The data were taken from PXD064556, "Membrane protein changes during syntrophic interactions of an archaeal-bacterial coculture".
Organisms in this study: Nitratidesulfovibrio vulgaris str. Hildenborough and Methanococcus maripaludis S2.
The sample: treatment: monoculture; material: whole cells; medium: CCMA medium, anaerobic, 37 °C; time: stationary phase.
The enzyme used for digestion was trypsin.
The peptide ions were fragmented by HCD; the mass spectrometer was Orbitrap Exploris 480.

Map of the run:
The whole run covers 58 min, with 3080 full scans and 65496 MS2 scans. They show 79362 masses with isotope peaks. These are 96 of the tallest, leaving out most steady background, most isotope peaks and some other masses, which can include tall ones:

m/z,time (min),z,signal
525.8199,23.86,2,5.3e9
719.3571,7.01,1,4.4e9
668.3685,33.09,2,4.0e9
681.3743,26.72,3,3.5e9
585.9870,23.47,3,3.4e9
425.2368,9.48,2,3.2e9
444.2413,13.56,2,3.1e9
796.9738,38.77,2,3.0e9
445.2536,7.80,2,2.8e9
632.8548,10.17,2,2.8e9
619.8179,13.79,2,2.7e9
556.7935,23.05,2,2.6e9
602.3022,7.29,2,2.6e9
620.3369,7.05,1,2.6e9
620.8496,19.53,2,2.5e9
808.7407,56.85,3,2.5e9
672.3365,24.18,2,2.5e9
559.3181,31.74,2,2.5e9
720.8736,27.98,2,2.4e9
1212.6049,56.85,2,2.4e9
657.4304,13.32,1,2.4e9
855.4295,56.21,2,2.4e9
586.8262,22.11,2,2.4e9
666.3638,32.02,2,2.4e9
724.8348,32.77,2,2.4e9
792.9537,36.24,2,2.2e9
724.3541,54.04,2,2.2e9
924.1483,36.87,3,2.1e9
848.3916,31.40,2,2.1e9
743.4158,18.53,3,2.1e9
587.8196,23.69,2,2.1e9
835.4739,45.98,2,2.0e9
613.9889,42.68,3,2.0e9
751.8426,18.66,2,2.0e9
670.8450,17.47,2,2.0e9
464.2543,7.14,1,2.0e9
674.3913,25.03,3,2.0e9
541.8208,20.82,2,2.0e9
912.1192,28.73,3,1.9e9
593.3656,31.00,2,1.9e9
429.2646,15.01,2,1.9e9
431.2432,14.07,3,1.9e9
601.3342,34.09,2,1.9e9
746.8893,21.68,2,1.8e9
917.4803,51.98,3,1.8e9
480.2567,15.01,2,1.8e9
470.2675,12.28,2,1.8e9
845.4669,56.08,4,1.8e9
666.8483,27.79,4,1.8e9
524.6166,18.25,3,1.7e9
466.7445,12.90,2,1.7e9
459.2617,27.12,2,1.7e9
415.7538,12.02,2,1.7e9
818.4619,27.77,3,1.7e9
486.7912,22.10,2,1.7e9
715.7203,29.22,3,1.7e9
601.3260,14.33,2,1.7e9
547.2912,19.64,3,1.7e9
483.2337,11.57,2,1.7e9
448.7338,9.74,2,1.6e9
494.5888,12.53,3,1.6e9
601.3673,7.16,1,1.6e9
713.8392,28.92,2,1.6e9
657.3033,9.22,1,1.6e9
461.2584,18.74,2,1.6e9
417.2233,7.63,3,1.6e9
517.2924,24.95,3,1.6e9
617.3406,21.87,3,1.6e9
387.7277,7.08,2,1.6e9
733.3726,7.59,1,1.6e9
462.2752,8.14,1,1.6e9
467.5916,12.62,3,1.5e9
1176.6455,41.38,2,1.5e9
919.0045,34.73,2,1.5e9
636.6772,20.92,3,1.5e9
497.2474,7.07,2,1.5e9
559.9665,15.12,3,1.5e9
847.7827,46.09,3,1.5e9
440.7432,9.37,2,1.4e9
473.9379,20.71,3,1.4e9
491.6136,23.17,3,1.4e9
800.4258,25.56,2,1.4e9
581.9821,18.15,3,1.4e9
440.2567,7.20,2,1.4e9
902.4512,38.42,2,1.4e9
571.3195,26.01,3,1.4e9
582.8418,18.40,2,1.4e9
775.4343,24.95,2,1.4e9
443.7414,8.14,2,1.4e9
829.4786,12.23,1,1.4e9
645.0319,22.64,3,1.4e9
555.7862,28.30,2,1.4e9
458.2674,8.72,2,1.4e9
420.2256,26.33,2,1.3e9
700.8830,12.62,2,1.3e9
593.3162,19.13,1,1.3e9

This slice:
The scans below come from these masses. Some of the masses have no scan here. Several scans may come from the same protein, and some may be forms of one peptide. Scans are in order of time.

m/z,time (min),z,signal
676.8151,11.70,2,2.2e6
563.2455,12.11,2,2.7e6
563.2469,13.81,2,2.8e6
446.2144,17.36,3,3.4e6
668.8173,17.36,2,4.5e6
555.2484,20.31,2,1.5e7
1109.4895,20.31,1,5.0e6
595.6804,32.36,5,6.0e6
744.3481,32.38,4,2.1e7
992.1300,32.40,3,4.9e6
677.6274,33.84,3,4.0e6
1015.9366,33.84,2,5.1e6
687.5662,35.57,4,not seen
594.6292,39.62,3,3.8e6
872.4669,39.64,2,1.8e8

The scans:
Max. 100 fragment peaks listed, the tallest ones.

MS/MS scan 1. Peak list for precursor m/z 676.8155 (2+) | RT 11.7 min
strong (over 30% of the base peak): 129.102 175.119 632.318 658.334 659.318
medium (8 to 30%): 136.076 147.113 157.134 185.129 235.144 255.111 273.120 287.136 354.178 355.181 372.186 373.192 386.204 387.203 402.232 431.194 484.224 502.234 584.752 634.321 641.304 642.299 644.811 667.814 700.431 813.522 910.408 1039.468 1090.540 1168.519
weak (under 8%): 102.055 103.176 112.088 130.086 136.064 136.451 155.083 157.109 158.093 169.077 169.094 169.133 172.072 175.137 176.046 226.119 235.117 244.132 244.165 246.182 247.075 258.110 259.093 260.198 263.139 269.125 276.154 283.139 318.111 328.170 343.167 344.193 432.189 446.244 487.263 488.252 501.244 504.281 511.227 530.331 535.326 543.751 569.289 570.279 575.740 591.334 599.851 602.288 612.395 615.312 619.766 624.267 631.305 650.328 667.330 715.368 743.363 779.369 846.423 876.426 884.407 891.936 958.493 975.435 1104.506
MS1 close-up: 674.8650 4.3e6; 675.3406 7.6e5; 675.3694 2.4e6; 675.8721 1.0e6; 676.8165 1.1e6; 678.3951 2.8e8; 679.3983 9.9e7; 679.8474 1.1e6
Ion assignments:
175.119: y1
650.328: y5
779.369: y6
910.408: y7
1039.468: y8
1168.519: y9
584.752: y9(2+)
641.304: y10(2+)
185.129: b2
157.109: y1-18
158.093: y1-17
632.318: y5-18
511.227: y8-18(2+)
1104.506: y9-64
575.740: y9-18(2+)
157.134: a2
644.811: parent-64(2+)
667.814: parent-18(2+)
102.055: imm E
112.088: imm R-17
Proposed peptides:
  ALEEMEEM[Oxidation]KAR (prob. 99%)
From: Putative arsenical pump-driving ATPase (arsA, Q6M0V5)

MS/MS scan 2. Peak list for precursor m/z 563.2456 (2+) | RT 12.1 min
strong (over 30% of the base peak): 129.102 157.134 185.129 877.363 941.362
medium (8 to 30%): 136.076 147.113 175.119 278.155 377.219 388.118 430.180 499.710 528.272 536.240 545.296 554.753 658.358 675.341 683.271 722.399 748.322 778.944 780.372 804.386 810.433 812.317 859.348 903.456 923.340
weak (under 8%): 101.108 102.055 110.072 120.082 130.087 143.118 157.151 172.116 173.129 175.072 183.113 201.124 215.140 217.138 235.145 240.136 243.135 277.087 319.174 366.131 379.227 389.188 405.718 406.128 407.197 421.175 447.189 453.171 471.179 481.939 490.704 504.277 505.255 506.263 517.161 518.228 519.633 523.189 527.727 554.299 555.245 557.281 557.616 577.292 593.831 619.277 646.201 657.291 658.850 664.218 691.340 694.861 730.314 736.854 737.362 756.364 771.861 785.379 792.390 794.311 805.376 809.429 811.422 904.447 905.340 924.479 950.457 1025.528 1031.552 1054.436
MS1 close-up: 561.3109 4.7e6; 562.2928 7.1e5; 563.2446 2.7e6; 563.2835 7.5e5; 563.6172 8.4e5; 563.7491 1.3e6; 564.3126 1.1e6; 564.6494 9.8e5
Compared with scan 1, the neutral mass is about 227.14 Da lighter. Recurring here: scan 1's b2. Moved by the same mass, divided by the ion's charge: scan 1's y7 to 683.271 (y5 here), y8 to 812.317 (y6 here), y9 to 941.362 (y7 here), y9(2+) to 471.179 (y7(2+) here), y10(2+) to 527.727 (y8(2+) here).
Ion assignments:
147.113: y1
278.155: y2
407.197: y3
536.240: y4
683.271: y5
812.317: y6
941.362: y7
471.179: y7(2+)
1054.436: y8
527.727: y8(2+)
185.129: b2
129.102: y1-18
130.087: y1-17
389.188: y3-18
518.228: y4-18
619.277: y5-64
748.322: y6-64
794.311: y6-18
877.363: y7-64
157.134: a2
388.118: int EEM[Oxidation]-18
406.128: int EEM[Oxidation]
101.108: imm K
102.055: imm E
Proposed peptides:
  ALEEM[Oxidation]EEMK (prob. 99%)
From: Putative arsenical pump-driving ATPase (arsA, Q6M0V5)
Likely also present: KSDYYKVEGNTVER (3+), giving y1 175.119, y4 504.277, b5 657.291, y6 675.341, b6 785.379, y7 804.386, y8 903.456, y9 1031.552

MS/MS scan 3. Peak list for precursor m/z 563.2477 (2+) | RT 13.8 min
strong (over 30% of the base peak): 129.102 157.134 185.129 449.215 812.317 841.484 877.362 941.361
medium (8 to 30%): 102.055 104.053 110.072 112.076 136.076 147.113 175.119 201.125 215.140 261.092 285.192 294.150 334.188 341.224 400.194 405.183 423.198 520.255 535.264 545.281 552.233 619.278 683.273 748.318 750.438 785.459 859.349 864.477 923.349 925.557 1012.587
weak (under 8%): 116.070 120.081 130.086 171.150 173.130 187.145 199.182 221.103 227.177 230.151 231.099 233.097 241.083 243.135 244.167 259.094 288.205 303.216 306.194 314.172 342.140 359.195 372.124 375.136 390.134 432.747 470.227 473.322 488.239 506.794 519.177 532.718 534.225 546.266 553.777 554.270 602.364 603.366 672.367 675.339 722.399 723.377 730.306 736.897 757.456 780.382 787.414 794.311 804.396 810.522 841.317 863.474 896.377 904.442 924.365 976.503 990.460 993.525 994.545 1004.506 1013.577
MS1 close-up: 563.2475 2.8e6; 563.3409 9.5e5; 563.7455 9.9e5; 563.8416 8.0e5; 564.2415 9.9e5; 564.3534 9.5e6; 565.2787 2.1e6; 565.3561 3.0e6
The same precursor as scan 2, but 2 min later. A modification may sit on another residue here, which would move the fragments between the two sites. Shared peaks include that scan's b2, y1, y5, y6 and y7.
Ion assignments:
147.113: y1
294.150: y2
423.198: y3
552.233: y4
683.273: y5
342.140: y5(2+)
812.317: y6
941.361: y7
185.129: b2
314.172: b3
129.102: y1-18
130.086: y1-17
230.151: y2-64
359.195: y3-64
405.183: y3-18
488.239: y4-64
534.225: y4-18
619.278: y5-64
748.318: y6-64
794.311: y6-18
877.362: y7-64
923.349: y7-18
157.134: a2
372.124: int EEM-18
390.134: int EEM
519.177: int EEME
102.055: imm E
104.053: imm M
Proposed peptides:
  ALEEMEEM[Oxidation]K (prob. 99%)
From: Putative arsenical pump-driving ATPase (arsA, Q6M0V5)
Likely also present: ISDTVRIPPK (2+), giving b2 201.125, y2 244.167, b6 672.367, b7 785.459, y7 810.522, y9 1012.587

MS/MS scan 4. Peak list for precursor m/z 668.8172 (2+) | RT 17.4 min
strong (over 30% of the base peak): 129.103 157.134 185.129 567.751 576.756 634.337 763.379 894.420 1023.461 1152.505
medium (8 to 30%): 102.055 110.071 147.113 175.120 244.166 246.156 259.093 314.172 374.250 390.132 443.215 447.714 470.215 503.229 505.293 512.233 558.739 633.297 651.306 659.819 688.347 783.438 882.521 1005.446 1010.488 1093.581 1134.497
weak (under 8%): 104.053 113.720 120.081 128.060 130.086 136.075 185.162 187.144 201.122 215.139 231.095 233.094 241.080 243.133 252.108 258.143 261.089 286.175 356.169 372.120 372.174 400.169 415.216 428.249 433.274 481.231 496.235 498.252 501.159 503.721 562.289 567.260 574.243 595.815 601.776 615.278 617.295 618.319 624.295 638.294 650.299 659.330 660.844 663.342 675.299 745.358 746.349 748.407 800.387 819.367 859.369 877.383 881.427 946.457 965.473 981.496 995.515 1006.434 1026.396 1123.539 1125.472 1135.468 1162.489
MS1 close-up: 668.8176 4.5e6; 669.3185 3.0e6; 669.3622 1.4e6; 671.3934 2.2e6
Against scan 1, the neutral mass is about 16.00 Da lighter. Recurring here: that scan's b2 and y1. Shifted by that mass: that scan's y5 to 634.337, y6 to 763.379, y7 to 894.420, y8 to 1023.461, y9 to 1152.505.
Ion assignments:
175.120: y1
246.156: y2
374.250: y3
505.293: y4
634.337: y5
763.379: y6
894.420: y7
447.714: y7(2+)
1023.461: y8
512.233: y8(2+)
1152.505: y9
576.756: y9(2+)
633.297: y10(2+)
185.129: b2
314.172: b3
443.215: b4
746.349: y6-17
877.383: y7-17
1005.446: y8-18
1006.434: y8-17
503.229: y8-18(2+)
503.721: y8-17(2+)
1134.497: y9-18
1135.468: y9-17
567.751: y9-18(2+)
624.295: y10-18(2+)
157.134: a2
286.175: a3
415.216: a4
659.819: parent-18(2+)
215.139: int LE-28
233.094: int EM-28
241.080: int EE-18
243.133: int LE
259.093: int EE
261.089: int EM
390.132: int EEM
102.055: imm E
104.053: imm M
Proposed peptides:
  ALEEMEEMKAR (prob. 99%)
From: Putative arsenical pump-driving ATPase (arsA, Q6M0V5)

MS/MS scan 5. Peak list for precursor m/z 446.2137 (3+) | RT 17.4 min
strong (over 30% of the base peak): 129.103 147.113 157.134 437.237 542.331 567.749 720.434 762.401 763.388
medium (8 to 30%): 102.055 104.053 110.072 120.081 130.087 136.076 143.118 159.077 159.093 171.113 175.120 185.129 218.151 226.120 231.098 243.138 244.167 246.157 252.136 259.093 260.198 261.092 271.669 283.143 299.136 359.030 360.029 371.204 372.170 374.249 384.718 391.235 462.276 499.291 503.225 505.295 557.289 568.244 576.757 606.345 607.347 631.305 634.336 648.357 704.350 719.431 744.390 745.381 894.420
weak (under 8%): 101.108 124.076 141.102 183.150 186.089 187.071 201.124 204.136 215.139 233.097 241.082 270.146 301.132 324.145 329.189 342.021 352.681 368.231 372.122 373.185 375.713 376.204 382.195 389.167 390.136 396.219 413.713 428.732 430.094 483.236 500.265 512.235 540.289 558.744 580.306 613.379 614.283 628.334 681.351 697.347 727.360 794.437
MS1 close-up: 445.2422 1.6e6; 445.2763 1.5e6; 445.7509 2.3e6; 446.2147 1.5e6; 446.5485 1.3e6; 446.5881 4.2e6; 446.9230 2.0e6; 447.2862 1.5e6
Same neutral mass as scan 4, in a different charge state and at about the same time. Recurring here: that scan's y1, y2, y3, y4, y5, y7, y8(2+) and y9(2+).
Ion assignments:
175.120: y1
246.157: y2
374.249: y3
505.295: y4
634.336: y5
382.195: y6(2+)
894.420: y7
512.235: y8(2+)
576.757: y9(2+)
185.129: b2
373.185: y6-18(2+)
503.225: y8-18(2+)
567.749: y9-18(2+)
568.244: y9-17(2+)
157.134: a2
372.122: int EEM-18
390.136: int EEM
101.108: imm K
102.055: imm E
104.053: imm M
Proposed peptides:
  ALEEMEEMKAR (prob. 99%)
From: Putative arsenical pump-driving ATPase (arsA, Q6M0V5)

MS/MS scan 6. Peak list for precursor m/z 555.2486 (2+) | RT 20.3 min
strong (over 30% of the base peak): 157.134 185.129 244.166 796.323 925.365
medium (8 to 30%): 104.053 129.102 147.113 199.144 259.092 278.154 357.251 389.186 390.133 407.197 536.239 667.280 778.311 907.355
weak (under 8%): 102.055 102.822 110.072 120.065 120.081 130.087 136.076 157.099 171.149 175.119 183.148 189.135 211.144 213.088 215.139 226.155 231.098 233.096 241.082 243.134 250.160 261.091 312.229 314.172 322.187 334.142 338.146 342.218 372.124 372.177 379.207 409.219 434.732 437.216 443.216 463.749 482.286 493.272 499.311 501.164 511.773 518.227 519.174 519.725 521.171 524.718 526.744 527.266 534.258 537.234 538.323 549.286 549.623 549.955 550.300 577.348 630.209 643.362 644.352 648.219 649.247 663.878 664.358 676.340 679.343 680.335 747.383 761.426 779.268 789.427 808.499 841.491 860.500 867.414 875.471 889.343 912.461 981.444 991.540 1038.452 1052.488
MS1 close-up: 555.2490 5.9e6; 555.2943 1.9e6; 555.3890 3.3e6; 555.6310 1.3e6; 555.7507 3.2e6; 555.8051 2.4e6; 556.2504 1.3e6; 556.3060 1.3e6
Relative to scan 2, this peptide measures about 15.99 Da lighter. The peaks in common include scan 2's b2, y1, y2, y3 and y4. Moved by the same mass, divided by the ion's charge: scan 2's y5 to 667.280, y6 to 796.323, y7 to 925.365, y8 to 1038.452, y8(2+) to 519.725.
Ion assignments:
147.113: y1
278.154: y2
407.197: y3
536.239: y4
667.280: y5
334.142: y5(2+)
796.323: y6
925.365: y7
1038.452: y8
519.725: y8(2+)
185.129: b2
314.172: b3
443.216: b4
129.102: y1-18
130.087: y1-17
389.186: y3-18
518.227: y4-18
778.311: y6-18
907.355: y7-18
157.134: a2
215.139: int LE-28
231.098: int EE-28
233.096: int EM-28
241.082: int EE-18
243.134: int LE
259.092: int EE
261.091: int EM
372.124: int EEM-18
372.177: int LEE
390.133: int EEM
519.174: int EEME
521.171: int MEEM
102.055: imm E
104.053: imm M
Proposed peptides:
  ALEEMEEMK (prob. 99%)
From: Putative arsenical pump-driving ATPase (arsA, Q6M0V5)

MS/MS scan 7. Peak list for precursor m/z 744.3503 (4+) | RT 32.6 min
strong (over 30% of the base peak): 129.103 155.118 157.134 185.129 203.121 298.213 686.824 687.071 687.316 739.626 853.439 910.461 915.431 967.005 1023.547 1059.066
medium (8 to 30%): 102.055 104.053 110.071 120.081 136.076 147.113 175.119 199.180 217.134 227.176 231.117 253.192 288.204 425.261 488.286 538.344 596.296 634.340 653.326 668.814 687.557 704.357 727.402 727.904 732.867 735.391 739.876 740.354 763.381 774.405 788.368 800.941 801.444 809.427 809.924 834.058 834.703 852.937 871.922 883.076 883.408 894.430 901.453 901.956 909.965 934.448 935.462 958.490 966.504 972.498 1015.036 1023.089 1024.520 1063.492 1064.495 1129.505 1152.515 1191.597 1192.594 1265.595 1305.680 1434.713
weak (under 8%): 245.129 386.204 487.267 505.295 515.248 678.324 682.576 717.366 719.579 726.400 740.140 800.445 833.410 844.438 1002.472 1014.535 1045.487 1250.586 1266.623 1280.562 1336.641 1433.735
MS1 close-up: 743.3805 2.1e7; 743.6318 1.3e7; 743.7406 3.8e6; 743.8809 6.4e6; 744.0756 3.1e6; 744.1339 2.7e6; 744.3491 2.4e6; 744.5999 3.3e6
Against scan 4, the neutral mass is about 1637.75 Da heavier. Recurring here: scan 4's y1, y4, y5, y6, y7 and y9.
Ion assignments:
175.119: y1
505.295: y4
634.340: y5
763.381: y6
894.430: y7
1152.515: y9
1265.595: y10
1336.641: y11
668.814: y11(2+)
732.867: y12(2+)
871.922: y14(2+)
1129.505: y19(2+)
1250.586: y22(2+)
834.058: y22(3+)
883.076: y23(3+)
915.431: y24(3+)
686.824: y24(4+)
231.117: b2
717.366: b7
774.405: b8
203.121: a2
102.055: imm E
104.053: imm M
120.081: imm F
136.076: imm Y
687.071: y24(4+) isotope
687.316: y24(4+) 2nd isotope
883.408: y23(3+) isotope
Proposed peptides:
  VMPFGGKGEDVDYDKALEEMEEMKAR (prob. 99%)
From: Putative arsenical pump-driving ATPase (arsA, Q6M0V5)

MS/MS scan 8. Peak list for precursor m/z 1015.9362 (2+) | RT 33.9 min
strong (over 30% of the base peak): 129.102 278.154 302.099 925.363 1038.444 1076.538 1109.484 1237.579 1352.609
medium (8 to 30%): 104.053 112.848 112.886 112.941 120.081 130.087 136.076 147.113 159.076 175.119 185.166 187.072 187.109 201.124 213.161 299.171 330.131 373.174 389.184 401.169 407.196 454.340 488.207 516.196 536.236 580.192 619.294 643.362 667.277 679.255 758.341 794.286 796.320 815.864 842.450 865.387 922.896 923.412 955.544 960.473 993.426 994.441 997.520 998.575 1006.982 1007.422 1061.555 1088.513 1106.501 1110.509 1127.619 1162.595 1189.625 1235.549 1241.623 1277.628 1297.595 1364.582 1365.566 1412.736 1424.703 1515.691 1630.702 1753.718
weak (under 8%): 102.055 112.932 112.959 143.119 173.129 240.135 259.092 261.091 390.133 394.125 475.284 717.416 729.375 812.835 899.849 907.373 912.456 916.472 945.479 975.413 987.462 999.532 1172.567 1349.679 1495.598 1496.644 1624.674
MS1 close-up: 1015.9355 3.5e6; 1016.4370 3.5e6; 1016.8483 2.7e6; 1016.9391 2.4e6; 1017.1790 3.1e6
Relative to scan 6, the neutral mass is about 921.38 Da heavier. Recurring here: scan 6's y1, y2, y3, y4, y5, y6, y7 and y8. Shifted by that mass: that scan's b2 to 1106.501 (b10 here), b3 to 1235.549 (b11 here), b4 to 1364.582 (b12 here).
Ion assignments:
147.113: y1
278.154: y2
407.196: y3
536.236: y4
667.277: y5
796.320: y6
925.363: y7
1038.444: y8
1109.484: y9
1237.579: y10
619.294: y10(2+)
1352.609: y11
1515.691: y12
758.341: y12(2+)
1630.702: y13
815.864: y13(2+)
865.387: y14(2+)
922.896: y15(2+)
187.072: b2
302.099: b3
401.169: b4
516.196: b5
679.255: b6
794.286: b7
993.426: b9
1106.501: b10
1235.549: b11
1364.582: b12
1624.674: b14
812.835: b14(2+)
1753.718: b15
129.102: y1-18
130.087: y1-17
389.184: y3-18
975.413: b9-18
488.207: b9-18(2+)
159.076: a2
373.174: a4
1007.422: parent-17(2+)
259.092: int EE
261.091: int EM
330.131: int DVD
390.133: int EEM
394.125: int DYD
102.055: imm E
104.053: imm M
136.076: imm Y
Proposed peptides:
  GEDVDYDKALEEMEEMK (prob. 99%)
From: Putative arsenical pump-driving ATPase (arsA, Q6M0V5)
Likely also present: LVKISYEGYVDENLFDTTNEELAKEK (3+), giving b2 213.161, b4 454.340, y4 475.284, y6 717.416, y9 1061.555, y10 1162.595, y11 1277.628

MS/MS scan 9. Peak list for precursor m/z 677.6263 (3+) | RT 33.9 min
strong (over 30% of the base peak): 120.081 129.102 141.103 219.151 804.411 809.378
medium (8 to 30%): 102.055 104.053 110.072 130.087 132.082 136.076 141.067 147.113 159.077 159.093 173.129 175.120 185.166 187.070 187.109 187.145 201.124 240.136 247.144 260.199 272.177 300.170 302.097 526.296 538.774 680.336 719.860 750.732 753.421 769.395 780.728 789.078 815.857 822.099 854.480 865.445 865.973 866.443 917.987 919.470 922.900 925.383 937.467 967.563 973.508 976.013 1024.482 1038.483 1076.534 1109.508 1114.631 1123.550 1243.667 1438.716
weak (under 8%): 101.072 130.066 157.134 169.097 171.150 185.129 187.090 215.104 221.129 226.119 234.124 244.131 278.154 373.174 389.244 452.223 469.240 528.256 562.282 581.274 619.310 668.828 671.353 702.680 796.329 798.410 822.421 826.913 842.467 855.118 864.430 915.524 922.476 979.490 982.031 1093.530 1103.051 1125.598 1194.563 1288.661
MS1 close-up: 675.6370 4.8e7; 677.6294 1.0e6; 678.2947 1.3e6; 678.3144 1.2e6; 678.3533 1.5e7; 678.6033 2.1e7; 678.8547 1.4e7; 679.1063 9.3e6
The same neutral mass as scan 8, in a different charge state and at about the same time. The peaks in common include scan 8's b2, b3, y1, y2, y6, y13(2+) and y15(2+).
Ion assignments:
147.113: y1
278.154: y2
796.329: y6
815.857: y13(2+)
922.900: y15(2+)
187.070: b2
302.097: b3
129.102: y1-18
130.087: y1-17
159.077: a2
102.055: imm E
104.053: imm M
136.076: imm Y
Proposed peptides:
  GEDVDYDKALEEMEEMK (prob. 90%)
From: Putative arsenical pump-driving ATPase (arsA, Q6M0V5)
Likely also present: LWASNSTIGKDVPFAWKEVEYGGR (4+), giving y1 175.120, b2 300.170, y4 452.223, y6 680.336, y7 809.378, y9 1123.550, y12 1438.716

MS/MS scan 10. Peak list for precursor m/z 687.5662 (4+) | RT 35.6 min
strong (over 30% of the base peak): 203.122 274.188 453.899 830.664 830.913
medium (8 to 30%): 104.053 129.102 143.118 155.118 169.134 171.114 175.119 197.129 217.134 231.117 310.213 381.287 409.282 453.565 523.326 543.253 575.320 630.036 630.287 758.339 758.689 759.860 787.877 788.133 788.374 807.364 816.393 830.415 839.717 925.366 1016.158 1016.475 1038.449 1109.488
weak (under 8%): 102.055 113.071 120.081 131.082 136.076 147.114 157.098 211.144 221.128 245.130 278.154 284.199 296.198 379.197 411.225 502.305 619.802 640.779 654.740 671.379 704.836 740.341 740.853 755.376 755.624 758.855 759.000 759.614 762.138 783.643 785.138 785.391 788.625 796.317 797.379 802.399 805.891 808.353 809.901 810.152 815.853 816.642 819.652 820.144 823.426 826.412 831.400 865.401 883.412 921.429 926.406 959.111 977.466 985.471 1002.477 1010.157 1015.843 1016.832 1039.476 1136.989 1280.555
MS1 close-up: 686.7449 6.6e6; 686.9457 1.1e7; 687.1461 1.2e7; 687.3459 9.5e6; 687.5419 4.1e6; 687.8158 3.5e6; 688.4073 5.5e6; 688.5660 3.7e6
Compared with scan 7, this peptide measures about 227.14 Da lighter. Shared peaks include scan 7's b2. Moved by the same mass, divided by the ion's charge: that scan's y4 to 278.154 (y2 here), y9 to 925.366 (y7 here), y10 to 1038.449 (y8 here), y11 to 1109.488 (y9 here), y14(2+) to 758.339 (y12(2+) here).
Ion assignments:
147.114: y1
278.154: y2
796.317: y6
925.366: y7
1038.449: y8
1109.488: y9
758.339: y12(2+)
815.853: y13(2+)
807.364: y21(3+)
839.717: y22(3+)
630.036: y22(4+)
231.117: b2
129.102: y1-18
203.122: a2
102.055: imm E
104.053: imm M
120.081: imm F
136.076: imm Y
630.287: y22(4+) isotope
Proposed peptides:
  VMPFGGKGEDVDYDKALEEMEEMK (prob. 99%)
From: Putative arsenical pump-driving ATPase (arsA, Q6M0V5)

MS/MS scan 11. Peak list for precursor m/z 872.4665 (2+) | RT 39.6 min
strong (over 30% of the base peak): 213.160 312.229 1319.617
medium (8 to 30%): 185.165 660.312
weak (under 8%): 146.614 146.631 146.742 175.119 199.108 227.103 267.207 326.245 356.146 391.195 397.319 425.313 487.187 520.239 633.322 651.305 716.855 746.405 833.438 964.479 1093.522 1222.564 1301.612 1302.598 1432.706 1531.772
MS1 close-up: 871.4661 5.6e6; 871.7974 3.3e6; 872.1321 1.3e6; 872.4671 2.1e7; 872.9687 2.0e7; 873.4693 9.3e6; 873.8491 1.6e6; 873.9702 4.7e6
Ion assignments:
175.119: y1
391.195: y3
520.239: y4
633.322: y5
746.405: y6
833.438: y7
964.479: y8
1093.522: y9
1222.564: y10
1319.617: y11
660.312: y11(2+)
1432.706: y12
716.855: y12(2+)
1531.772: y13
213.160: b2
312.229: b3
425.313: b4
1301.612: y11-18
1302.598: y11-17
651.305: y11-18(2+)
185.165: a2
397.319: a4
199.108: int PE-28
227.103: int PE
356.146: int PEE
487.187: int PEEM
Proposed peptides:
  LVVIPEEMSILESER (prob. 50%)
  IVVIPEEMSILESER (prob. 50%)
Leucine and isoleucine cannot be told apart here.
From: Putative arsenical pump-driving ATPase (arsA, Q6M0V5)

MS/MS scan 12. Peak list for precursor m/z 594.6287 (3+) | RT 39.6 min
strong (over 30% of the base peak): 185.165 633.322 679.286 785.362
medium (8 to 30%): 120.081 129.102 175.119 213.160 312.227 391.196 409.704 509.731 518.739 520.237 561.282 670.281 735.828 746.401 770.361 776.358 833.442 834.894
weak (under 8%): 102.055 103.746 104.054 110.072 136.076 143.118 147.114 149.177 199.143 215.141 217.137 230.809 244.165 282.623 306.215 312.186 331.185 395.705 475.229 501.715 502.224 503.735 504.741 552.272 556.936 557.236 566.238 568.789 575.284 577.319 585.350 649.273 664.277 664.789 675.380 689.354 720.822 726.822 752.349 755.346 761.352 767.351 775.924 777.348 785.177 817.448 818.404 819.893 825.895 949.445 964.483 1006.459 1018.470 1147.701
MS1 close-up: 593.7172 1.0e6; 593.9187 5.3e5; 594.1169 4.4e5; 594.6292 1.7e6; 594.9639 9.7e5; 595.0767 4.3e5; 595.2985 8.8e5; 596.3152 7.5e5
Ion assignments:
175.119: y1
391.196: y3
520.237: y4
633.322: y5
746.401: y6
833.442: y7
964.483: y8
566.238: y9(2+)
679.286: y11(2+)
735.828: y12(2+)
785.362: y13(2+)
834.894: y14(2+)
556.936: y14(3+)
213.160: b2
312.227: b3
818.404: b7
949.445: b8
502.224: y4-18
557.236: y9-18(2+)
670.281: y11-18(2+)
726.822: y12-18(2+)
776.358: y13-18(2+)
825.895: y14-18(2+)
1018.470: b9-18
185.165: a2
199.143: int VV
102.055: imm E
104.054: imm M
Proposed peptides:
  LVVIPEEMSILESER and a calcium ion in place of two protons (+37.947 Da), position not fixed by the fragments (prob. 45%)
  IVVIPEEMSILESER and a calcium ion in place of two protons (+37.947 Da), position not fixed by the fragments (prob. 45%)
Leucine and isoleucine cannot be told apart here.
From: Putative arsenical pump-driving ATPase (arsA, Q6M0V5)

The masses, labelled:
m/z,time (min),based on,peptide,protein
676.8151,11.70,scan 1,ALEEMEEM[Oxidation]KAR,arsA
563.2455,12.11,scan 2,ALEEM[Oxidation]EEMK,arsA
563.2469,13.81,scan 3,ALEEMEEM[Oxidation]K,arsA
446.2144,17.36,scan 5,ALEEMEEMKAR,arsA
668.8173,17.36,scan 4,ALEEMEEMKAR,arsA
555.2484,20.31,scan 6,ALEEMEEMK,arsA
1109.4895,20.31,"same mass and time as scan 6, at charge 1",ALEEMEEMK,arsA
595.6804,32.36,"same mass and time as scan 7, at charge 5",VMPFGGKGEDVDYDKALEEMEEMKAR,arsA
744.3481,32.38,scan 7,VMPFGGKGEDVDYDKALEEMEEMKAR,arsA
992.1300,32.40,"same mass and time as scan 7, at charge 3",VMPFGGKGEDVDYDKALEEMEEMKAR,arsA
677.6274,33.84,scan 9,GEDVDYDKALEEMEEMK,arsA
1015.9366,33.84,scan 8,GEDVDYDKALEEMEEMK,arsA
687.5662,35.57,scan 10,VMPFGGKGEDVDYDKALEEMEEMK,arsA
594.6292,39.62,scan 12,"LVVIPEEMSILESER and a calcium ion in place of two protons (+37.947 Da), position not fixed by the fragments (I or L uncertain)",arsA
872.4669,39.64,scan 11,LVVIPEEMSILESER (I or L uncertain),arsA

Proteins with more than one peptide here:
- Scans 1, 2, 3, 4, 5, 6, 7, 8, 9, 10, 11 and 12: 6 peptides of Putative arsenical pump-driving ATPase (arsA, Q6M0V5). These scans cover residues 197-222 and 240-254 of its 345 residues.